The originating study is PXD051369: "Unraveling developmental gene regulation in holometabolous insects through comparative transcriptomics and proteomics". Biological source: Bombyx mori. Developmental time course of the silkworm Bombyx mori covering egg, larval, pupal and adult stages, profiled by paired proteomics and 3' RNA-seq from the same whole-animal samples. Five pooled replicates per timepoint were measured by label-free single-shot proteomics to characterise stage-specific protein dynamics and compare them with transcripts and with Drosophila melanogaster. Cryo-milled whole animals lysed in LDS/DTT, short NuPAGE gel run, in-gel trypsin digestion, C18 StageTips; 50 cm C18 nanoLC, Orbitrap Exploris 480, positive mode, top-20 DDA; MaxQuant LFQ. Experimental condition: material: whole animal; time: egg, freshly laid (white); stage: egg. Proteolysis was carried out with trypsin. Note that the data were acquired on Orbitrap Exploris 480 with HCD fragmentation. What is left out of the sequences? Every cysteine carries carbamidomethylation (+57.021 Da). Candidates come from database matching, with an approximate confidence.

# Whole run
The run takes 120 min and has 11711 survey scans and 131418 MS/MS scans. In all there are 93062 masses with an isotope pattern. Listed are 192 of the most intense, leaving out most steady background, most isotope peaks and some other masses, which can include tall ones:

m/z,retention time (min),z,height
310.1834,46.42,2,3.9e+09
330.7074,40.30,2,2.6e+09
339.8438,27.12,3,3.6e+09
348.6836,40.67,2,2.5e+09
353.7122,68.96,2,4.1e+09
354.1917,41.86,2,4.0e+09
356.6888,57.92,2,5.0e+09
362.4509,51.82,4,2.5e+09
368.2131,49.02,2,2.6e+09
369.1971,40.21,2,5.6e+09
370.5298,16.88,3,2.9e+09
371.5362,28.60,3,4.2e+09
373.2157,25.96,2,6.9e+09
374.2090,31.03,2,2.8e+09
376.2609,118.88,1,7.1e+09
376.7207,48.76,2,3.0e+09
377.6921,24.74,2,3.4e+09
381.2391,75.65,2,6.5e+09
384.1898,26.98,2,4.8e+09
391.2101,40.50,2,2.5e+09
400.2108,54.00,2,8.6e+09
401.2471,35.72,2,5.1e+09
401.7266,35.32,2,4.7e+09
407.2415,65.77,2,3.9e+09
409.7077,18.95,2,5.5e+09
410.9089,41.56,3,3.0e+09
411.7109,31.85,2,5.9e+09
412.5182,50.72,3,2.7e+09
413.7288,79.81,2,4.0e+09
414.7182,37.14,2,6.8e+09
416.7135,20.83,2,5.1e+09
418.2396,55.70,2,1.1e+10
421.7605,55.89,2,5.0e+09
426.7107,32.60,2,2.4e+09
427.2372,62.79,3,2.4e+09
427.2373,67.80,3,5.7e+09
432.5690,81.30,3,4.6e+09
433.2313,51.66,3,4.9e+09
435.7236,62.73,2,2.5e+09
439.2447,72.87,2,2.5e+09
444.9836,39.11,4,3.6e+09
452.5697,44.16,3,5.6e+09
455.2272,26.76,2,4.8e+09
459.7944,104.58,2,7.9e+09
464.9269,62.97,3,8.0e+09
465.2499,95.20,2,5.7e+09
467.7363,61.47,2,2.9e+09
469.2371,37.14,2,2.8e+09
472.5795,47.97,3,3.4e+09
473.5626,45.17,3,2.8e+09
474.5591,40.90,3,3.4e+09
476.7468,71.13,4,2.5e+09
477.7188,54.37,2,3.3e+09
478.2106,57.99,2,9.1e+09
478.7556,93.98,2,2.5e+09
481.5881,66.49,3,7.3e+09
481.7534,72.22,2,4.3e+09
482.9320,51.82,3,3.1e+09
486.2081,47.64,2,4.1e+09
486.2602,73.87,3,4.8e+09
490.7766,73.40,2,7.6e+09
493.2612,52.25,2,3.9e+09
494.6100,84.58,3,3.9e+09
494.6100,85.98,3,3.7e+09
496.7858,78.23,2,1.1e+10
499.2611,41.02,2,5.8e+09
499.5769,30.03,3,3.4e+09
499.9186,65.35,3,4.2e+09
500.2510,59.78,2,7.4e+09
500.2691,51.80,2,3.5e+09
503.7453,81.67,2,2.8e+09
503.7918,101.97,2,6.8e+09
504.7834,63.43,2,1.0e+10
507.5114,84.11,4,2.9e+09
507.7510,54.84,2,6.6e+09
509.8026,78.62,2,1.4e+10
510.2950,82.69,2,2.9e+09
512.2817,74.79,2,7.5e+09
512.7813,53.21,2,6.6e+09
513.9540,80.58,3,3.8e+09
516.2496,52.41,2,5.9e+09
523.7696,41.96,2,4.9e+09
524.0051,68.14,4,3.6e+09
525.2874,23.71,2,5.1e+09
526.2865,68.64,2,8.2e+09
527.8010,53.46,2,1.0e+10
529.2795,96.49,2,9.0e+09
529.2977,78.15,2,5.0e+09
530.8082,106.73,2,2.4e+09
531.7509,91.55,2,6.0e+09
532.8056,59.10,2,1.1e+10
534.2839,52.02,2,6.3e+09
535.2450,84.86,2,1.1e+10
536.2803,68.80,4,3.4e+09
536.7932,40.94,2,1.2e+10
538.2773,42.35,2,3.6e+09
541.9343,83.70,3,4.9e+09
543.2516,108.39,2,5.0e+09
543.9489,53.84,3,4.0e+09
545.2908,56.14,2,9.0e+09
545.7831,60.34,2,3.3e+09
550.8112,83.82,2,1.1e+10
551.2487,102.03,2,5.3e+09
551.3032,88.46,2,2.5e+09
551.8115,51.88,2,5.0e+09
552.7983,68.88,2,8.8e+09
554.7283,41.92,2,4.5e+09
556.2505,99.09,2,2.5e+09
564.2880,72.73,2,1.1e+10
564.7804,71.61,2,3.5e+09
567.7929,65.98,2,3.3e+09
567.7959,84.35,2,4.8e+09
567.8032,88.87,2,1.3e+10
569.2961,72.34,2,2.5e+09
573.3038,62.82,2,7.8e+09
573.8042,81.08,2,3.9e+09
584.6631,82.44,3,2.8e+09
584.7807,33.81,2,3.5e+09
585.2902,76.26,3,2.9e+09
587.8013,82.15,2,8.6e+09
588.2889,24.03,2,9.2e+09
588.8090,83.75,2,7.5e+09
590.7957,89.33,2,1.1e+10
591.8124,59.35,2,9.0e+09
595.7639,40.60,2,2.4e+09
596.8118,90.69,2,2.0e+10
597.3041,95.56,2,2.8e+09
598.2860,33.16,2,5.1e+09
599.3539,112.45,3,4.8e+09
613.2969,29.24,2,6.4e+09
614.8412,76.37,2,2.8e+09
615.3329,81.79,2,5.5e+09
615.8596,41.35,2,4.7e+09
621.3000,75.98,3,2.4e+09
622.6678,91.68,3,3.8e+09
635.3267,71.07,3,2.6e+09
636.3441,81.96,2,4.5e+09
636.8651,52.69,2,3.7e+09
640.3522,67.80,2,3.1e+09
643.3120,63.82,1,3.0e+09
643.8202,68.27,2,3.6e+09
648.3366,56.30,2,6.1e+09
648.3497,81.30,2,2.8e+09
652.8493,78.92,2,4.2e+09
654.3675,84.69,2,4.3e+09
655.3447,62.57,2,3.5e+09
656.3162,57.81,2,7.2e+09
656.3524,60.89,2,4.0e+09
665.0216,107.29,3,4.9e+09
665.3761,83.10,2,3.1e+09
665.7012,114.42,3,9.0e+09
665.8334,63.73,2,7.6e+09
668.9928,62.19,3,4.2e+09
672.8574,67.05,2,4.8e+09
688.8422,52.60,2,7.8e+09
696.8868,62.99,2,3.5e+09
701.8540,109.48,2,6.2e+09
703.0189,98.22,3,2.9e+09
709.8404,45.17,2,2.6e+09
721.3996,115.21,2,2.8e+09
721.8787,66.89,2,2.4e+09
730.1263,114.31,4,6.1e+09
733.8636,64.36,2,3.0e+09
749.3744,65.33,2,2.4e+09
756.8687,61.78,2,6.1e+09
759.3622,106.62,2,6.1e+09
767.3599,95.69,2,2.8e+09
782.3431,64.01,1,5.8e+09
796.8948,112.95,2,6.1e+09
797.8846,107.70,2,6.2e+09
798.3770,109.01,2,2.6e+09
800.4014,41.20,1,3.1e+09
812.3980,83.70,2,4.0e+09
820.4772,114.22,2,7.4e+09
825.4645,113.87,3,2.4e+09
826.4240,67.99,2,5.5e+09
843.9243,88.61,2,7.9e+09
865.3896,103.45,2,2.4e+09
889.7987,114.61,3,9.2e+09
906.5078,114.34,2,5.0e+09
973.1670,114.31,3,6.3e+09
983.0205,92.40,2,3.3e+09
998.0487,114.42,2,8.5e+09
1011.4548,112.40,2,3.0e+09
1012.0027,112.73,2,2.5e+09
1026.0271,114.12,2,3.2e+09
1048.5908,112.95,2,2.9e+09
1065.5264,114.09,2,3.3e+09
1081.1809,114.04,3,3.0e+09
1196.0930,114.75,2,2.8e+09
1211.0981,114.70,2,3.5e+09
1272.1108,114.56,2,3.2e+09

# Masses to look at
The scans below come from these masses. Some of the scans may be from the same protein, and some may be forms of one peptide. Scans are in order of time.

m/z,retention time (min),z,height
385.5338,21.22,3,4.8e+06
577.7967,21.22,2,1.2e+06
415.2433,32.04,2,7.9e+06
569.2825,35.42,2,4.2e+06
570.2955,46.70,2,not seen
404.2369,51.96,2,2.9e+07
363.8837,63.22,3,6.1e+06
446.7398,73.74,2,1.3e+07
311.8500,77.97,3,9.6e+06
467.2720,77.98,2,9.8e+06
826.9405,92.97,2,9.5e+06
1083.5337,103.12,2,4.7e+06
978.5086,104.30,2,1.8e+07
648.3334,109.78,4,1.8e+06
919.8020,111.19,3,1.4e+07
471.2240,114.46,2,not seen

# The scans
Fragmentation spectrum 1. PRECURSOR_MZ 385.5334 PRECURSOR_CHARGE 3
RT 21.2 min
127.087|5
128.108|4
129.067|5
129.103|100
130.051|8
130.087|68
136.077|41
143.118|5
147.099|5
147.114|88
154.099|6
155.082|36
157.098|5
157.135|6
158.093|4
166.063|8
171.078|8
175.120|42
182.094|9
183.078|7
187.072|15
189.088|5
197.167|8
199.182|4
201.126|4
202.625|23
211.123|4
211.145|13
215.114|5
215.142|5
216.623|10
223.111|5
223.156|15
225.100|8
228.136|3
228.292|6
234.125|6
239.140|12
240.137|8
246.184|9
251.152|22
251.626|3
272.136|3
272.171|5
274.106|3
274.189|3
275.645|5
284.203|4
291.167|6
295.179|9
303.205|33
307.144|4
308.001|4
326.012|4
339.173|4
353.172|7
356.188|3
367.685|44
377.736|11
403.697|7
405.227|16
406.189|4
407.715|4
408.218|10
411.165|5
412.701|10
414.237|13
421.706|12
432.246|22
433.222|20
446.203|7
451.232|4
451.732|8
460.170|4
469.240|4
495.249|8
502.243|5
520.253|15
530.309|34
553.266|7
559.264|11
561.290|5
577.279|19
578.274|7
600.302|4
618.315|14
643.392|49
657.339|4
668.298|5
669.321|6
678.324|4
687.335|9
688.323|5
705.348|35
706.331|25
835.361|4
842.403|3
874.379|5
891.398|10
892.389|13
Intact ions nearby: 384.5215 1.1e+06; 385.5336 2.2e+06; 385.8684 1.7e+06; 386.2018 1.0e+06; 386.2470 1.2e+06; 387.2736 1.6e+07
Top candidate: QALHSGEEGVK (99%)
Fragment annotation:
| m/z | ion |
|---|---|
| 147.114 | y1+ |
| 246.184 | y2+ |
| 303.205 | y3+ |
| 432.246 | y4+ |
| 216.623 | y4++ |
| 561.290 | y5+ |
| 618.315 | y6+ |
| 705.348 | y7+ |
| 353.172 | y7++ |
| 842.403 | y8+ |
| 421.706 | y8++ |
| 129.103 | y1-H2O+ |
| 130.087 | y1-NH3+ |
| 414.237 | y4-H2O+ |
| 600.302 | y6-H2O+ |
| 687.335 | y7-H2O+ |
| 688.323 | y7-NH3+ |
| 412.701 | y8-H2O++ |
| 469.240 | y9-H2O++ |
| 182.094 | b2-H2O+ |
| 183.078 | b2-NH3+ |
| 295.179 | b3-H2O+ |
| 433.222 | b4-NH3+ |
| 520.253 | b5-NH3+ |
| 577.279 | b6-NH3+ |
| 706.331 | b7-NH3+ |
| 835.361 | b8-NH3+ |
| 891.398 | b9-H2O+ |
| 892.389 | b9-NH3+ |
| 446.203 | b9-H2O++ |
| 274.106 | int SGE |
| 411.165 | int HSGE |

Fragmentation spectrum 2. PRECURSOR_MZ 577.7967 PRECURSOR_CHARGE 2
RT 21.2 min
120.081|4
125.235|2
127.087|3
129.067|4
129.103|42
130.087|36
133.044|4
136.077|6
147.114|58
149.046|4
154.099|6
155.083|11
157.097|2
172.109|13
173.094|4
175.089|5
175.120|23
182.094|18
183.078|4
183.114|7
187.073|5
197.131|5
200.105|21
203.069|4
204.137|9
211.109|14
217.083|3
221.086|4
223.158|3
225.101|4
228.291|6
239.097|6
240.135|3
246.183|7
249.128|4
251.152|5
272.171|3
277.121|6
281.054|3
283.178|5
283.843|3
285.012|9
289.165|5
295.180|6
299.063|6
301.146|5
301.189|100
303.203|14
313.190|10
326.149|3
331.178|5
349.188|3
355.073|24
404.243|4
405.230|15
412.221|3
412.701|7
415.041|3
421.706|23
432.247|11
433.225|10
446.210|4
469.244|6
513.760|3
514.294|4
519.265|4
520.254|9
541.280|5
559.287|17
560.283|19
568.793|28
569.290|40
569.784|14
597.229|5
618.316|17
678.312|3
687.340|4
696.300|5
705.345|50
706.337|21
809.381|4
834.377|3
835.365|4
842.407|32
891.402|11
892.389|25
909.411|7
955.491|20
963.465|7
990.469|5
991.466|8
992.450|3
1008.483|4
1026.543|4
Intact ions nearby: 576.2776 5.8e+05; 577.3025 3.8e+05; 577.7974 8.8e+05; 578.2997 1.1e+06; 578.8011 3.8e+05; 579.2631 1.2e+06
Same neutral mass as scan 1, in a different charge state and at about the same time. Shared peaks include scan 1's y1+, y2+, y3+, y4+, y6+, y7+, y8+ and y8++.
Top candidate: QALHSGEEGVK (99%)
Fragment annotation:
| m/z | ion |
|---|---|
| 147.114 | y1+ |
| 246.183 | y2+ |
| 303.203 | y3+ |
| 432.247 | y4+ |
| 618.316 | y6+ |
| 705.345 | y7+ |
| 842.407 | y8+ |
| 421.706 | y8++ |
| 955.491 | y9+ |
| 200.105 | b2+ |
| 313.190 | b3+ |
| 909.411 | b9+ |
| 1008.483 | b10+ |
| 129.103 | y1-H2O+ |
| 130.087 | y1-NH3+ |
| 301.146 | y6-NH3++ |
| 687.340 | y7-H2O+ |
| 412.701 | y8-H2O++ |
| 469.244 | y9-H2O++ |
| 182.094 | b2-H2O+ |
| 183.078 | b2-NH3+ |
| 295.180 | b3-H2O+ |
| 433.225 | b4-NH3+ |
| 520.254 | b5-NH3+ |
| 834.377 | b8-H2O+ |
| 835.365 | b8-NH3+ |
| 891.402 | b9-H2O+ |
| 892.389 | b9-NH3+ |
| 990.469 | b10-H2O+ |
| 172.109 | a2+ |
| 568.793 | p-H2O++ |
| 569.290 | p-NH3++ |
| 157.097 | int GV |
| 187.073 | int GE |
| 223.158 | int LH-CO |
| 225.101 | int HS |
| 251.152 | int LH |

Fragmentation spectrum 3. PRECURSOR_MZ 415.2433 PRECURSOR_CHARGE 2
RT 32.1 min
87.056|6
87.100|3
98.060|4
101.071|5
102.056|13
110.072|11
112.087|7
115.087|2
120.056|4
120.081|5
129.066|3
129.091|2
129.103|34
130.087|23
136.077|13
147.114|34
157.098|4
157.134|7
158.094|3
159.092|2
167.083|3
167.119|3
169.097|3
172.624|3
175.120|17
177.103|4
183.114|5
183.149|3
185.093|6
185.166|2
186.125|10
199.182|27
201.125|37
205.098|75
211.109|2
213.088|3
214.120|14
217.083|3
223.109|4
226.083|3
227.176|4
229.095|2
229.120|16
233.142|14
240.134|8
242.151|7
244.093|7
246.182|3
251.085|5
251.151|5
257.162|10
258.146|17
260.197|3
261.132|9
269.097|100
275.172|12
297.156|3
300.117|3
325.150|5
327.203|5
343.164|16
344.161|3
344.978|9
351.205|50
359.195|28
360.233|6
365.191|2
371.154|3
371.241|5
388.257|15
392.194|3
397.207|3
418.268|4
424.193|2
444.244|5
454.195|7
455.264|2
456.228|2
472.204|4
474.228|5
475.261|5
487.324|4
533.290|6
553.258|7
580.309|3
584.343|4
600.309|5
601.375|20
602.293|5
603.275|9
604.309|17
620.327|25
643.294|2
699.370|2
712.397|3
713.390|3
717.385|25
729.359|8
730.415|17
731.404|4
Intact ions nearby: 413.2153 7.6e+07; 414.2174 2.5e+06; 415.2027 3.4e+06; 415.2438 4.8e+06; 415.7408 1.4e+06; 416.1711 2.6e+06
Top candidate: VENVIQK (99%)
Fragment annotation:
| m/z | ion |
|---|---|
| 147.114 | y1+ |
| 275.172 | y2+ |
| 388.257 | y3+ |
| 487.324 | y4+ |
| 601.375 | y5+ |
| 730.415 | y6+ |
| 229.120 | b2+ |
| 343.164 | b3+ |
| 129.103 | y1-H2O+ |
| 130.087 | y1-NH3+ |
| 257.162 | y2-H2O+ |
| 258.146 | y2-NH3+ |
| 584.343 | y5-NH3+ |
| 712.397 | y6-H2O+ |
| 713.390 | y6-NH3+ |
| 211.109 | b2-H2O+ |
| 325.150 | b3-H2O+ |
| 201.125 | a2+ |
| 327.203 | int NVI |
| 455.264 | int NVIQ |
| 87.056 | N immonium |
| 101.071 | Q immonium |
| 102.056 | E immonium |

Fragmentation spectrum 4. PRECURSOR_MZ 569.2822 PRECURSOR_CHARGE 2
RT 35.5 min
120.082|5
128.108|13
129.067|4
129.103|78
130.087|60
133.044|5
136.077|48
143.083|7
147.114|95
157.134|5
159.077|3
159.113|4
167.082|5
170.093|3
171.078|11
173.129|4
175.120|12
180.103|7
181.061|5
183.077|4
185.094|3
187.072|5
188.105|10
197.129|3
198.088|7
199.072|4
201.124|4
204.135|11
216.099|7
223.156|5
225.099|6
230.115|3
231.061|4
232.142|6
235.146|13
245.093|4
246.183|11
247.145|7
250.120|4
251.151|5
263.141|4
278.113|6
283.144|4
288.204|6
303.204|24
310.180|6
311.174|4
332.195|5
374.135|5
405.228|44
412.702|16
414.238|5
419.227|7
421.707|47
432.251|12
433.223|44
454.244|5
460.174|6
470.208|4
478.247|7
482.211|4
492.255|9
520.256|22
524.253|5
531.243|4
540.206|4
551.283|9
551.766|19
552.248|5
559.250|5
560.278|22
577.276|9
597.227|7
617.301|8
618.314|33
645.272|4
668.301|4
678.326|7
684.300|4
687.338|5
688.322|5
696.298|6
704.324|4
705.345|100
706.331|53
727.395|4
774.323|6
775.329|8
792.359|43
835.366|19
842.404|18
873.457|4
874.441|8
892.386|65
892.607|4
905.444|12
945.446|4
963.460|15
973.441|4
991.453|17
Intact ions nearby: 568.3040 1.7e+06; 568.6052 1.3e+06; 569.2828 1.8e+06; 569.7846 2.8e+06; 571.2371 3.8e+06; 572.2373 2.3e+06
Compared with scan 1, this peptide measures about 17.03 Da lighter. The peaks in common include that scan's y1+, y2+, y3+, y4+, y6+, y7+, y8+ and y8++.
Top candidate: [Gln->pyro-Glu]-QALHSGEEGVK (99%)
Fragment annotation:
| m/z | ion |
|---|---|
| 147.114 | y1+ |
| 246.183 | y2+ |
| 303.204 | y3+ |
| 432.251 | y4+ |
| 618.314 | y6+ |
| 705.345 | y7+ |
| 842.404 | y8+ |
| 421.707 | y8++ |
| 478.247 | y9++ |
| 183.077 | b2+ |
| 433.223 | b4+ |
| 520.256 | b5+ |
| 577.276 | b6+ |
| 835.366 | b8+ |
| 892.386 | b9+ |
| 991.453 | b10+ |
| 129.103 | y1-H2O+ |
| 130.087 | y1-NH3+ |
| 414.238 | y4-H2O+ |
| 687.338 | y7-H2O+ |
| 688.322 | y7-NH3+ |
| 412.702 | y8-H2O++ |
| 973.441 | b10-H2O+ |
| 405.228 | a4+ |
| 963.460 | a10+ |
| 560.278 | p-H2O++ |
| 159.077 | int GE-CO |
| 187.072 | int GE |
| 223.156 | int LH-CO |
| 225.099 | int HS |
| 251.151 | int LH |

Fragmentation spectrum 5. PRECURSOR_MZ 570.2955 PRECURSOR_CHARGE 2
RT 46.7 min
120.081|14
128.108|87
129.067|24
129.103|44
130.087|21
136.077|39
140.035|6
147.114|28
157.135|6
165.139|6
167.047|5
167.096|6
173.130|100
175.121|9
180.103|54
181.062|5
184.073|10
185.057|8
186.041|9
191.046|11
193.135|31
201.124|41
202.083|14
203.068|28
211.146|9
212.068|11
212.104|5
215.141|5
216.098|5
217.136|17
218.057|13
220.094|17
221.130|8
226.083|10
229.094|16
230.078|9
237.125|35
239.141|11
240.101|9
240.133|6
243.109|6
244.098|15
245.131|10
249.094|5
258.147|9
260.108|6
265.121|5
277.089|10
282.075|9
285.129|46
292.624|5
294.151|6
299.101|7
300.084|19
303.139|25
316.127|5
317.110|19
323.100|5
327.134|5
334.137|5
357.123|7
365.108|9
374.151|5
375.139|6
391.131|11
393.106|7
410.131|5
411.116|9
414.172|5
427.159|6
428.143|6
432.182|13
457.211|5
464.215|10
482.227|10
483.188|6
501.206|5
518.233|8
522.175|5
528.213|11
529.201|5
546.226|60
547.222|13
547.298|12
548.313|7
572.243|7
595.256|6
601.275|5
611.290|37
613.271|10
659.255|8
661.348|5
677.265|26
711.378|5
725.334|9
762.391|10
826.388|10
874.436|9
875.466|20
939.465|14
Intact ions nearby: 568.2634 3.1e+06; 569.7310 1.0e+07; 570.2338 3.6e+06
Top candidate: TVLTNPGYM[Oxidation]K (99%)
Fragment annotation:
| m/z | ion |
|---|---|
| 147.114 | y1+ |
| 294.151 | y2+ |
| 457.211 | y3+ |
| 611.290 | y5+ |
| 725.334 | y6+ |
| 826.388 | y7+ |
| 939.465 | y8+ |
| 201.124 | b2+ |
| 129.103 | y1-H2O+ |
| 130.087 | y1-NH3+ |
| 875.466 | y8-CH4SO+ |
| 173.130 | a2+ |
| 136.077 | Y immonium |

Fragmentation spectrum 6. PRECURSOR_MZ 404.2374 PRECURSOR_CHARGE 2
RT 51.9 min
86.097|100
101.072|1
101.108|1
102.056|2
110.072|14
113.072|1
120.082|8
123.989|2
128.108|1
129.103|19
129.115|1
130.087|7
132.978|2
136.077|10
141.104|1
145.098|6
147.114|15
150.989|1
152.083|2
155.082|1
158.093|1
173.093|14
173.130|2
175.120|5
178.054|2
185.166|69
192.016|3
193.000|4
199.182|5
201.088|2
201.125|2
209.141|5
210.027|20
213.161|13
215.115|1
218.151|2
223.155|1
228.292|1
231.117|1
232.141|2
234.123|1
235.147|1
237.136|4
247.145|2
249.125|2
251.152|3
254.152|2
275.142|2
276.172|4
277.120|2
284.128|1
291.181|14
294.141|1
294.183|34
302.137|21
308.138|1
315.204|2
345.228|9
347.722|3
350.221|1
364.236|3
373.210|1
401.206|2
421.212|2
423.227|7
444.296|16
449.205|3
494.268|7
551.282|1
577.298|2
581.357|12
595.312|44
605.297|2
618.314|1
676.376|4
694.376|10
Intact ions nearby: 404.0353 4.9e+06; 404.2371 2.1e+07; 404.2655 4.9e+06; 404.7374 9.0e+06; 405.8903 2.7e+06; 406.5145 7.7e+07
Top candidate: LVTAEFK (99%)
Fragment annotation:
| m/z | ion |
|---|---|
| 147.114 | y1+ |
| 294.183 | y2+ |
| 423.227 | y3+ |
| 494.268 | y4+ |
| 595.312 | y5+ |
| 694.376 | y6+ |
| 213.161 | b2+ |
| 129.103 | y1-H2O+ |
| 130.087 | y1-NH3+ |
| 276.172 | y2-H2O+ |
| 577.298 | y5-H2O+ |
| 676.376 | y6-H2O+ |
| 185.166 | a2+ |
| 145.098 | int TA-CO |
| 155.082 | int TA-H2O |
| 173.093 | int TA |
| 173.130 | int VT-CO |
| 201.088 | int AE |
| 201.125 | int VT |
| 249.125 | int EF-CO |
| 277.120 | int EF |
| 284.128 | int TAE-H2O |
| 302.137 | int TAE |
| 401.206 | int VTAE |
| 449.205 | int TAEF |
| 86.097 | L/I immonium |
| 101.108 | K immonium |
| 102.056 | E immonium |
| 120.082 | F immonium |

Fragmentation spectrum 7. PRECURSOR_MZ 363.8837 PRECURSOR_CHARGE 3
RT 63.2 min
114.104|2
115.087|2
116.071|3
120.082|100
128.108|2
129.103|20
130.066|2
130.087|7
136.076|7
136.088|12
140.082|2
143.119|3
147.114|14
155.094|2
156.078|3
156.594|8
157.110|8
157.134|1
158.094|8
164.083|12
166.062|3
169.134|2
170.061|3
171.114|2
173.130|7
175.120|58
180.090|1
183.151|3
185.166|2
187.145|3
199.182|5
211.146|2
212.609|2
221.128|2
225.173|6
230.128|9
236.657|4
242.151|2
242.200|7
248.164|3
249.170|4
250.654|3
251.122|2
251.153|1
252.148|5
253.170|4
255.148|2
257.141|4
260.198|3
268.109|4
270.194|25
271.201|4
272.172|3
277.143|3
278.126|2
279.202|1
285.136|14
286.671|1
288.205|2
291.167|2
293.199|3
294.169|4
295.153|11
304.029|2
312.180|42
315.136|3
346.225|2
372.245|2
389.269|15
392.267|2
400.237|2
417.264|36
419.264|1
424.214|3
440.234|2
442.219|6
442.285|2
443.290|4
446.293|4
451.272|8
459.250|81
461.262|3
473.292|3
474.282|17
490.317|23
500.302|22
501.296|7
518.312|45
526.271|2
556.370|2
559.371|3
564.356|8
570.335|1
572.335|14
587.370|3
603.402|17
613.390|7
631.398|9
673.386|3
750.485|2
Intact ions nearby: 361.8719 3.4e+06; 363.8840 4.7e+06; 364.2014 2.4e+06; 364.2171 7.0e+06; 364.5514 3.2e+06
Top candidate: RLFTIFHR (99%)
Fragment annotation:
| m/z | ion |
|---|---|
| 175.120 | y1+ |
| 312.180 | y2+ |
| 156.594 | y2++ |
| 459.250 | y3+ |
| 230.128 | y3++ |
| 572.335 | y4+ |
| 286.671 | y4++ |
| 673.386 | y5+ |
| 270.194 | b2+ |
| 417.264 | b3+ |
| 518.312 | b4+ |
| 631.398 | b5+ |
| 157.110 | y1-H2O+ |
| 158.094 | y1-NH3+ |
| 294.169 | y2-H2O+ |
| 295.153 | y2-NH3+ |
| 442.219 | y3-NH3+ |
| 253.170 | b2-NH3+ |
| 400.237 | b3-NH3+ |
| 500.302 | b4-H2O+ |
| 250.654 | b4-H2O++ |
| 613.390 | b5-H2O+ |
| 242.200 | a2+ |
| 389.269 | a3+ |
| 490.317 | a4+ |
| 603.402 | a5+ |
| 257.141 | int FH-CO |
| 285.136 | int FH |
| 120.082 | F immonium |

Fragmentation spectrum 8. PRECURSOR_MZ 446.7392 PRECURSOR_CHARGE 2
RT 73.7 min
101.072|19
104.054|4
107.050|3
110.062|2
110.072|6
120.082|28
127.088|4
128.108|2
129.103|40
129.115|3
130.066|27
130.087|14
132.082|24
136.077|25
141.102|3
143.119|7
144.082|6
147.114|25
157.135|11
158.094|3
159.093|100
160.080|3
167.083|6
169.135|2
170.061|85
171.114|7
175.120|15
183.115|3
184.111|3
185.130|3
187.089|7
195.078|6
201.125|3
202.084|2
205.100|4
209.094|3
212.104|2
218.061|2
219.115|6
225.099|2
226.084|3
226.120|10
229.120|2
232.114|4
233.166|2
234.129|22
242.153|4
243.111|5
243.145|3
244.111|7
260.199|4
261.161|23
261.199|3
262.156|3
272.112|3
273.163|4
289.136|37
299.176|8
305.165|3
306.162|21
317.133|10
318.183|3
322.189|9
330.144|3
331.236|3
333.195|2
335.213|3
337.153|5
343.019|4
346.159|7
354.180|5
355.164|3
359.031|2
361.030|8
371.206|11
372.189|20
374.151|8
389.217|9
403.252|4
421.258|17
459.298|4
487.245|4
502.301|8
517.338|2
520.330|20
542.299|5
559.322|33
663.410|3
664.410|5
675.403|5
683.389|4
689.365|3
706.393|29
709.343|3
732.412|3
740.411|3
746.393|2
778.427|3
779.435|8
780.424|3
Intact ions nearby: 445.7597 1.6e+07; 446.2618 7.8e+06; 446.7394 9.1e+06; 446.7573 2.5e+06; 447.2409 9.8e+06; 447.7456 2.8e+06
Top candidate: WFGLQNK (99%)
Fragment annotation:
| m/z | ion |
|---|---|
| 147.114 | y1+ |
| 389.217 | y3+ |
| 502.301 | y4+ |
| 559.322 | y5+ |
| 706.393 | y6+ |
| 129.103 | y1-H2O+ |
| 130.087 | y1-NH3+ |
| 243.145 | y2-H2O+ |
| 371.206 | y3-H2O+ |
| 372.189 | y3-NH3+ |
| 542.299 | y5-NH3+ |
| 689.365 | y6-NH3+ |
| 306.162 | a2+ |
| 318.183 | int FGL |
| 101.072 | Q immonium |
| 120.082 | F immonium |
| 159.093 | W immonium |

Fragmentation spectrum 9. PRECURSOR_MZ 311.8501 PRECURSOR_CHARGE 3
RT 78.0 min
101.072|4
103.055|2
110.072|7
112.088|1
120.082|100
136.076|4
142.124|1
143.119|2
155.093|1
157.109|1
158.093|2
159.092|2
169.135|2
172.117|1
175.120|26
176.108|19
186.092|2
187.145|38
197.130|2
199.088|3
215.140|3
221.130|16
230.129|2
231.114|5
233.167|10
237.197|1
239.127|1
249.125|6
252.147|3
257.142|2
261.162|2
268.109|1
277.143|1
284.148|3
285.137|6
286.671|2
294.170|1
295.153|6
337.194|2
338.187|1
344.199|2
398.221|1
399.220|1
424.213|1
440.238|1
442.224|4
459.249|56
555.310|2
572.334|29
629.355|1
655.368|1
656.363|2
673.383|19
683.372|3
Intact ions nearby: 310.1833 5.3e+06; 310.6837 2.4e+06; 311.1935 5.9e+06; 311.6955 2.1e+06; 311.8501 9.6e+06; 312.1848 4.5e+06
Against scan 7, this peptide measures about 156.10 Da lighter. The peaks in common include that scan's y1+, y3+, y3++, y4+, y4++ and y5+. Shifted by that mass: scan 7's b3+ to 261.162 (b2+ here).
Top candidate: LFTIFHR (99%)
Fragment annotation:
| m/z | ion |
|---|---|
| 175.120 | y1+ |
| 459.249 | y3+ |
| 230.129 | y3++ |
| 572.334 | y4+ |
| 286.671 | y4++ |
| 673.383 | y5+ |
| 337.194 | y5++ |
| 261.162 | b2+ |
| 157.109 | y1-H2O+ |
| 158.093 | y1-NH3+ |
| 294.170 | y2-H2O+ |
| 295.153 | y2-NH3+ |
| 442.224 | y3-NH3+ |
| 555.310 | y4-NH3+ |
| 655.368 | y5-H2O+ |
| 344.199 | b3-H2O+ |
| 233.167 | a2+ |
| 187.145 | int TI-CO |
| 197.130 | int TI-H2O |
| 215.140 | int TI |
| 221.130 | int FT-CO |
| 231.114 | int FT-H2O |
| 249.125 | int FT |
| 257.142 | int FH-CO |
| 285.137 | int FH |
| 398.221 | int IFH |
| 110.072 | H immonium |
| 112.088 | R-NH3 immonium |
| 120.082 | F immonium |

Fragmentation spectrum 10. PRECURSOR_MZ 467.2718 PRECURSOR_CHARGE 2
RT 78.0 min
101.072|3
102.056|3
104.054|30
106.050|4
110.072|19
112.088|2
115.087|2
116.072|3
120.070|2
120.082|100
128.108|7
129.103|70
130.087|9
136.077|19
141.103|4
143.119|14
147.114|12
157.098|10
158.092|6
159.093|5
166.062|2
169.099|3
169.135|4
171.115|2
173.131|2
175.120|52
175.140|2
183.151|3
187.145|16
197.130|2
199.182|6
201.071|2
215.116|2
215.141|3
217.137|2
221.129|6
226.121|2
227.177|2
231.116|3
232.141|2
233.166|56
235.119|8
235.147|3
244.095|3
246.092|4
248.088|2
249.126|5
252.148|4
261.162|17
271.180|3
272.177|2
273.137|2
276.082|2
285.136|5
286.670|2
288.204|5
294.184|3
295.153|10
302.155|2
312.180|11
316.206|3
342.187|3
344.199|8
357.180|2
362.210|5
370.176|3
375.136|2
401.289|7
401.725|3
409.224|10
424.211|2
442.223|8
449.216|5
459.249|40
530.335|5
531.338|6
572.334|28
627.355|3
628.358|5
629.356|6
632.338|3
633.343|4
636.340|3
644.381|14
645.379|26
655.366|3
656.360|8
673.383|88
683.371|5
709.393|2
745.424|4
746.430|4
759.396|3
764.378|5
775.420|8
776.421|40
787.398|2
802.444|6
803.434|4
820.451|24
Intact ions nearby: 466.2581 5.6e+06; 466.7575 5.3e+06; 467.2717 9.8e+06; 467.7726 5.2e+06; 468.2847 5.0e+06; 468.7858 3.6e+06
Same neutral mass as scan 9, at another charge and at about the same time. Shared peaks include that scan's b2+, y1+, y3+, y4+, y4++ and y5+.
Top candidate: LFTIFHR (99%)
Fragment annotation:
| m/z | ion |
|---|---|
| 175.120 | y1+ |
| 312.180 | y2+ |
| 459.249 | y3+ |
| 572.334 | y4+ |
| 286.670 | y4++ |
| 673.383 | y5+ |
| 820.451 | y6+ |
| 261.162 | b2+ |
| 362.210 | b3+ |
| 158.092 | y1-NH3+ |
| 295.153 | y2-NH3+ |
| 442.223 | y3-NH3+ |
| 655.366 | y5-H2O+ |
| 656.360 | y5-NH3+ |
| 802.444 | y6-H2O+ |
| 401.725 | y6-H2O++ |
| 344.199 | b3-H2O+ |
| 233.166 | a2+ |
| 187.145 | int TI-CO |
| 197.130 | int TI-H2O |
| 215.141 | int TI |
| 221.129 | int FT-CO |
| 231.116 | int FT-H2O |
| 249.126 | int FT |
| 285.136 | int FH |
| 110.072 | H immonium |
| 112.088 | R-NH3 immonium |
| 120.082 | F immonium |

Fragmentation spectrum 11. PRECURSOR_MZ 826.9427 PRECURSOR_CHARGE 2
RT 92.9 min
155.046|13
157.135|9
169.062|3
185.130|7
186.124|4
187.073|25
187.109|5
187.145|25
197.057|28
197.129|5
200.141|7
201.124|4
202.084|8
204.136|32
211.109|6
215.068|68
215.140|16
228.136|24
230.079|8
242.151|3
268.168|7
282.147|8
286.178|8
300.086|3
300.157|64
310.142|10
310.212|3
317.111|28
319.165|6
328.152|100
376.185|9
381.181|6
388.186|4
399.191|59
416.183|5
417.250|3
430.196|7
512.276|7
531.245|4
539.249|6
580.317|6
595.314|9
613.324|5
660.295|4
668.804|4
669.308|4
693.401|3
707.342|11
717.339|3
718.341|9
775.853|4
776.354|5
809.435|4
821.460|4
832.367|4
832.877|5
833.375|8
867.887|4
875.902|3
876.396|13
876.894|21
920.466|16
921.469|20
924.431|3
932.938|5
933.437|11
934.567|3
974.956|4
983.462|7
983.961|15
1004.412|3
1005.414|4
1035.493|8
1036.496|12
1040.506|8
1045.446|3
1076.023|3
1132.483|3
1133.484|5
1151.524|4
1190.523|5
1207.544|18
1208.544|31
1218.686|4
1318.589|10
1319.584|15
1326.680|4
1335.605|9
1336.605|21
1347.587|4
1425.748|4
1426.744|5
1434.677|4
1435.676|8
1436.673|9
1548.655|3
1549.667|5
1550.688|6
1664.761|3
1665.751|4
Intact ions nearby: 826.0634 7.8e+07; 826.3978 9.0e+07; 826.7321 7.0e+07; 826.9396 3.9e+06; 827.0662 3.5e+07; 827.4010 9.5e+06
Top candidate: VQVNDYIQIYGNVK (90%)
Fragment annotation:
| m/z | ion |
|---|---|
| 417.250 | y4+ |
| 580.317 | y5+ |
| 693.401 | y6+ |
| 821.460 | y7+ |
| 1326.680 | y11+ |
| 1425.748 | y12+ |
| 228.136 | b2+ |
| 211.109 | b2-NH3+ |
| 539.249 | b5-NH3+ |
| 200.141 | a2+ |
| 1426.744 | y12+ M+1 |

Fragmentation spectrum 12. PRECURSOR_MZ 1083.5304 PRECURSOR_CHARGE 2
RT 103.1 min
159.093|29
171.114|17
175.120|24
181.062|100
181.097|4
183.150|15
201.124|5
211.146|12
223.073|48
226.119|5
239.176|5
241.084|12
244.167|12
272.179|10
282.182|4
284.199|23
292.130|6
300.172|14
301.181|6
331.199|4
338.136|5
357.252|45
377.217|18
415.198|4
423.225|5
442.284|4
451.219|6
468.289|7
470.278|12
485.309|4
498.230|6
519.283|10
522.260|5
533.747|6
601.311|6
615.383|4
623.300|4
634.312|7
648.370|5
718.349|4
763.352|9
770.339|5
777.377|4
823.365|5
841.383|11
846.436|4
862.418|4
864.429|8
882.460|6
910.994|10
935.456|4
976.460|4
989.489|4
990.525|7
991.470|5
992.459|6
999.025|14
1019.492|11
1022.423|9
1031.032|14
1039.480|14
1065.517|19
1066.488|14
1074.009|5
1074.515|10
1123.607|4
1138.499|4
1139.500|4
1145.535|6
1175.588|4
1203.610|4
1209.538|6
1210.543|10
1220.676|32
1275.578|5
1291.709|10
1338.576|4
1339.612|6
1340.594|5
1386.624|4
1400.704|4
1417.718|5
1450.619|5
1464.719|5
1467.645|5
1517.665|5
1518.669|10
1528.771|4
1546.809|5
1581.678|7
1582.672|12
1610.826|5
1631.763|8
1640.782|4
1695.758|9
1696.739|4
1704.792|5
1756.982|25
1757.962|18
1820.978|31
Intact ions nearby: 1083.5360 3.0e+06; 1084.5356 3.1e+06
Top candidate: AVLWLDQEAM[Oxidation]EVEDTSSPK at M+2 (75%); AVLWLDQ[Deamidated]EAM[Oxidation]EVEDTSSPK at M+1 (15%)
The 1 Da shift has two readings: isotope or deamidation.
Fragment annotation (first sequence):
| m/z | ion |
|---|---|
| 244.167 | y2+ |
| 331.199 | y3+ |
| 519.283 | y5+ |
| 634.312 | y6+ |
| 763.352 | y7+ |
| 862.418 | y8+ |
| 991.470 | y9+ |
| 1138.499 | y10+ |
| 1209.538 | y11+ |
| 1338.576 | y12+ |
| 1581.678 | y14+ |
| 171.114 | b2+ |
| 284.199 | b3+ |
| 470.278 | b4+ |
| 1145.535 | y11-CH4SO+ |
| 1517.665 | y14-CH4SO+ |
| 442.284 | a4+ |
| 1074.009 | p-NH3++ |
| 159.093 | W immonium |
| 1074.515 | p-NH3++ M+1 |
| 1139.500 | y10+ M+1 |
| 1210.543 | y11+ M+1 |
| 1518.669 | y14-CH4SO+ M+1 |
| 1582.672 | y14+ M+1 |

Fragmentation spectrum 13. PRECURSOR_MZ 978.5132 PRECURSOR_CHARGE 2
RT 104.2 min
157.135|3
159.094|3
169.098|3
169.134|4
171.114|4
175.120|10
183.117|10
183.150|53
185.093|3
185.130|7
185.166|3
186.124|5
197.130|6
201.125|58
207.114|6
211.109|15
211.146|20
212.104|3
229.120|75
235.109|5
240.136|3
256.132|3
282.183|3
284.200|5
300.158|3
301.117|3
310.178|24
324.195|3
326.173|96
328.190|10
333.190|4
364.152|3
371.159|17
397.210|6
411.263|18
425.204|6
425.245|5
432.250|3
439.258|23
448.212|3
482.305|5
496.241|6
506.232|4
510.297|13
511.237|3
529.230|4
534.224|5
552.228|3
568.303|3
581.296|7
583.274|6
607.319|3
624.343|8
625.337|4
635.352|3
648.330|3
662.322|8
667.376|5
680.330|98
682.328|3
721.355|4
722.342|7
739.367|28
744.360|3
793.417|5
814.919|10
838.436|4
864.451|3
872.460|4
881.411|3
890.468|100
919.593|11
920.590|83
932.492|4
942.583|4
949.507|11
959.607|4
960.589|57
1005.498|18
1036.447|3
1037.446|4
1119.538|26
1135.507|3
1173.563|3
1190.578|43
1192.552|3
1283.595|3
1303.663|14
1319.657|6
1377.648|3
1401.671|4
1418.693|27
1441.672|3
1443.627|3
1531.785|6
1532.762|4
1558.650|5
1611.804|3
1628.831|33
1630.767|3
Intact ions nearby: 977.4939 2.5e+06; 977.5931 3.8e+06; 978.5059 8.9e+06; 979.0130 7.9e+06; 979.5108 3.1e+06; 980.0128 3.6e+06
Top candidate: EVVPIDIANDPLPSADYK (90%)
Fragment annotation:
| m/z | ion |
|---|---|
| 310.178 | y2+ |
| 425.204 | y3+ |
| 496.241 | y4+ |
| 583.274 | y5+ |
| 680.330 | y6+ |
| 793.417 | y7+ |
| 890.468 | y8+ |
| 1005.498 | y9+ |
| 1119.538 | y10+ |
| 1190.578 | y11+ |
| 1303.663 | y12+ |
| 1418.693 | y13+ |
| 1628.831 | y15+ |
| 814.919 | y15++ |
| 864.451 | y16++ |
| 229.120 | b2+ |
| 328.190 | b3+ |
| 425.245 | b4+ |
| 662.322 | y6-H2O+ |
| 872.460 | y8-H2O+ |
| 1173.563 | y11-NH3+ |
| 1401.671 | y13-NH3+ |
| 1611.804 | y15-NH3+ |
| 211.109 | b2-H2O+ |
| 201.125 | a2+ |
| 157.135 | int IA-CO |
| 169.134 | int VP-CO |
| 183.150 | int PI-CO |
| 185.093 | int PS |
| 185.130 | int IA |
| 197.130 | int VP |
| 211.146 | int PI |
| 256.132 | int PSA |
| 300.158 | int DIA |
| 301.117 | int AND |
| 326.173 | int PID |
| 371.159 | int PSAD |
| 439.258 | int PIDI |
| 510.297 | int PIDIA |
| 534.224 | int PSADY |
| 581.296 | int PLPSAD |
| 624.343 | int PIDIAN |

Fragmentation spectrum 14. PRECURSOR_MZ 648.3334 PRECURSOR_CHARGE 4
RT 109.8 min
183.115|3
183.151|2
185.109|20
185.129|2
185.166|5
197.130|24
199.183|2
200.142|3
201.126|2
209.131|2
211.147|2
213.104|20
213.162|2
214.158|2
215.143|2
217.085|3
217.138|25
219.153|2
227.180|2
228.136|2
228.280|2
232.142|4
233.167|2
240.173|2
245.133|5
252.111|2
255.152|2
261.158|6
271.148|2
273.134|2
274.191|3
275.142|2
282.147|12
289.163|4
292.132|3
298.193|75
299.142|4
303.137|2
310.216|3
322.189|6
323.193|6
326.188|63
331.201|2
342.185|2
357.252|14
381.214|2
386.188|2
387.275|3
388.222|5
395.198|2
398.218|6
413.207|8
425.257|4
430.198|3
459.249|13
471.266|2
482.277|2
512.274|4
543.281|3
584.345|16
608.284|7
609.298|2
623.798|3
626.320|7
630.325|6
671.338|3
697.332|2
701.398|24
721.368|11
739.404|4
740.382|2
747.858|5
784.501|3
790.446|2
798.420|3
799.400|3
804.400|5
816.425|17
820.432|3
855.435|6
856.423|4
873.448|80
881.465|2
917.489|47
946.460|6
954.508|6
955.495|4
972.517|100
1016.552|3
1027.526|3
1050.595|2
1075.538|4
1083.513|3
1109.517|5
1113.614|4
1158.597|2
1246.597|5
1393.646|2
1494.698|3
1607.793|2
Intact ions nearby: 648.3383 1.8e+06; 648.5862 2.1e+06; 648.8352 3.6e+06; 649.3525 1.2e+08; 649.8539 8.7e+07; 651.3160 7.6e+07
Top candidate: IMPVTDVNIITFHYFQCIHNK (90%)
Fragment annotation:
| m/z | ion |
|---|---|
| 261.158 | y2+ |
| 398.218 | y3+ |
| 671.338 | y5+ |
| 799.400 | y6+ |
| 946.460 | y7+ |
| 1109.517 | y8+ |
| 1246.597 | y9+ |
| 623.798 | y9++ |
| 1393.646 | y10+ |
| 697.332 | y10++ |
| 1494.698 | y11+ |
| 747.858 | y11++ |
| 1607.793 | y12+ |
| 804.400 | y12++ |
| 1075.538 | y17++ |
| 245.133 | b2+ |
| 342.185 | b3+ |
| 217.138 | a2+ |

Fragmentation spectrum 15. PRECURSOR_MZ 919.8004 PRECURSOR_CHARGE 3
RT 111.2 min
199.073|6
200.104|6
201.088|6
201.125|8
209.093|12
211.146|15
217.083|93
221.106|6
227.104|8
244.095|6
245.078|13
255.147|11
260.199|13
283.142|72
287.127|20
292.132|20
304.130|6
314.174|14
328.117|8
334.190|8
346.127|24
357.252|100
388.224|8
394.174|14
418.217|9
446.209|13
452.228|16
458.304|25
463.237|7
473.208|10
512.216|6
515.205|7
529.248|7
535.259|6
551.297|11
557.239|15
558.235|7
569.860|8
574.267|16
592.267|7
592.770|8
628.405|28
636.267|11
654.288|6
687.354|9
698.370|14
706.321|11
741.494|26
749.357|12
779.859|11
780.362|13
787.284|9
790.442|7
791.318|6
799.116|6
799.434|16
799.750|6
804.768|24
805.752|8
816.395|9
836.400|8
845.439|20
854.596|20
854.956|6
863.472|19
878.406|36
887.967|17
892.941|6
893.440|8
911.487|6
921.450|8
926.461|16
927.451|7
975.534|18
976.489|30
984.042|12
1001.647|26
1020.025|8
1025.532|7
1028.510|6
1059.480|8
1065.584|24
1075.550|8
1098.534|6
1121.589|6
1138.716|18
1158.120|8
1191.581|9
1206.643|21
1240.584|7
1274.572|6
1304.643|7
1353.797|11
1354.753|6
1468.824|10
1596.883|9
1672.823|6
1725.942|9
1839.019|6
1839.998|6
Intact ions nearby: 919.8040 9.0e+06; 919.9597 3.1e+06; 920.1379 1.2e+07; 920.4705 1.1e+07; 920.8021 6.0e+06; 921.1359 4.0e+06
Top candidate: TDEPGQYQLEQDSQHFILGLTPLK (99%)
Fragment annotation:
| m/z | ion |
|---|---|
| 260.199 | y2+ |
| 357.252 | y3+ |
| 458.304 | y4+ |
| 628.405 | y6+ |
| 741.494 | y7+ |
| 1001.647 | y9+ |
| 1138.716 | y10+ |
| 569.860 | y10++ |
| 1353.797 | y12+ |
| 1468.824 | y13+ |
| 1596.883 | y14+ |
| 1725.942 | y15+ |
| 863.472 | y15++ |
| 1839.019 | y16+ |
| 984.042 | y17++ |
| 1065.584 | y18++ |
| 1158.120 | y20++ |
| 1206.643 | y21++ |
| 804.768 | y21+++ |
| 217.083 | b2+ |
| 346.127 | b3+ |
| 791.318 | b7+ |
| 790.442 | y14-NH3++ |
| 854.956 | y15-NH3++ |
| 911.487 | y16-NH3++ |
| 975.534 | y17-NH3++ |
| 199.073 | b2-H2O+ |
| 328.117 | b3-H2O+ |
| 1240.584 | b22-H2O++ |
| 209.093 | int EP-H2O |
| 211.146 | int PL |
| 227.104 | int EP |
| 244.095 | int QD |
| 245.078 | int DE |
| 283.142 | int PGQ |
| 292.132 | int QY |
| 446.209 | int PGQY |
| 574.267 | int PGQYQ |
| 687.354 | int PGQYQL |

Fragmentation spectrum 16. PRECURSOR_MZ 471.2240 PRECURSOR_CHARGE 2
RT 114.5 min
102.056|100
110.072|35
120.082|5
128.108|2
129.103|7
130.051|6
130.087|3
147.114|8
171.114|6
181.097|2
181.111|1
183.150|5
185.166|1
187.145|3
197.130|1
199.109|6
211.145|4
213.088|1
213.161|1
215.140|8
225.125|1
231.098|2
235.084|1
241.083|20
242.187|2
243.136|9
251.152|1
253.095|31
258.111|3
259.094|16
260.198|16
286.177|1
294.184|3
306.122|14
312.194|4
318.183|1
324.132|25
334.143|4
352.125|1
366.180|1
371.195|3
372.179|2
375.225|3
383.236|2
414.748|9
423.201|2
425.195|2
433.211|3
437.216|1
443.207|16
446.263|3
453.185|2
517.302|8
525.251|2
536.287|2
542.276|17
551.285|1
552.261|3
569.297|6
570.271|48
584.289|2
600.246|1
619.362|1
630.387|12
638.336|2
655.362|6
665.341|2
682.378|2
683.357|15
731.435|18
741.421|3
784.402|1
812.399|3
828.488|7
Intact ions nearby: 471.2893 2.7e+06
Top candidate: unidentified

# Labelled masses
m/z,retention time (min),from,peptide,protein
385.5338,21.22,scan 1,QALHSGEEGVK,BmRPA2
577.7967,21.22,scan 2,QALHSGEEGVK,BmRPA2
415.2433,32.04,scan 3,VENVIQK,Phosphatidylinositol transfer protein N-terminal domain-containing protein (A0A8R1WIL8)
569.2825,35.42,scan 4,[Gln->pyro-Glu]-QALHSGEEGVK,BmRPA2
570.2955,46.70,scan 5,TVLTNPGYM[Oxidation]K,Phosphatidylinositol transfer protein N-terminal domain-containing protein (A0A8R1WIL8)
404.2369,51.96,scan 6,LVTAEFK,Phosphatidylinositol transfer protein N-terminal domain-containing protein (A0A8R1WIL8)
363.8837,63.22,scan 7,RLFTIFHR,Phosphatidylinositol transfer protein N-terminal domain-containing protein (A0A8R1WIL8)
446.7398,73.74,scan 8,WFGLQNK,Phosphatidylinositol transfer protein N-terminal domain-containing protein (A0A8R1WIL8)
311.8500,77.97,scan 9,LFTIFHR,Phosphatidylinositol transfer protein N-terminal domain-containing protein (A0A8R1WIL8)
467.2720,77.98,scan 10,LFTIFHR,Phosphatidylinositol transfer protein N-terminal domain-containing protein (A0A8R1WIL8)
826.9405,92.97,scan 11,VQVNDYIQIYGNVK,BmRPA2
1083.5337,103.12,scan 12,AVLWLDQEAM[Oxidation]EVEDTSSPK at M+2 (uncertain),BmRPA2
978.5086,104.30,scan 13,EVVPIDIANDPLPSADYK,Phosphatidylinositol transfer protein N-terminal domain-containing protein (A0A8R1WIL8)
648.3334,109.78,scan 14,IMPVTDVNIITFHYFQCIHNK,BmRPA2
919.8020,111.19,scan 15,TDEPGQYQLEQDSQHFILGLTPLK,Lipocalin/cytosolic fatty-acid binding domain-containing protein (A0A8R2AL08)
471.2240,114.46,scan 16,unknown,-

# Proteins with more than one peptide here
- Scans 1, 2, 4, 11, 12 and 14: 4 peptides of Replication protein A middle subunit (BmRPA2, Q5TLD2). These scans cover residues 41-51, 89-121 and 134-154 of its 259 residues.
- Scans 3, 5, 6, 7, 8, 9, 10 and 13: 7 peptides of Phosphatidylinositol transfer protein N-terminal domain-containing protein (A0A8R1WIL8). These scans cover residues 101-110, 143-160, 196-216 and 220-227 of its 272 residues.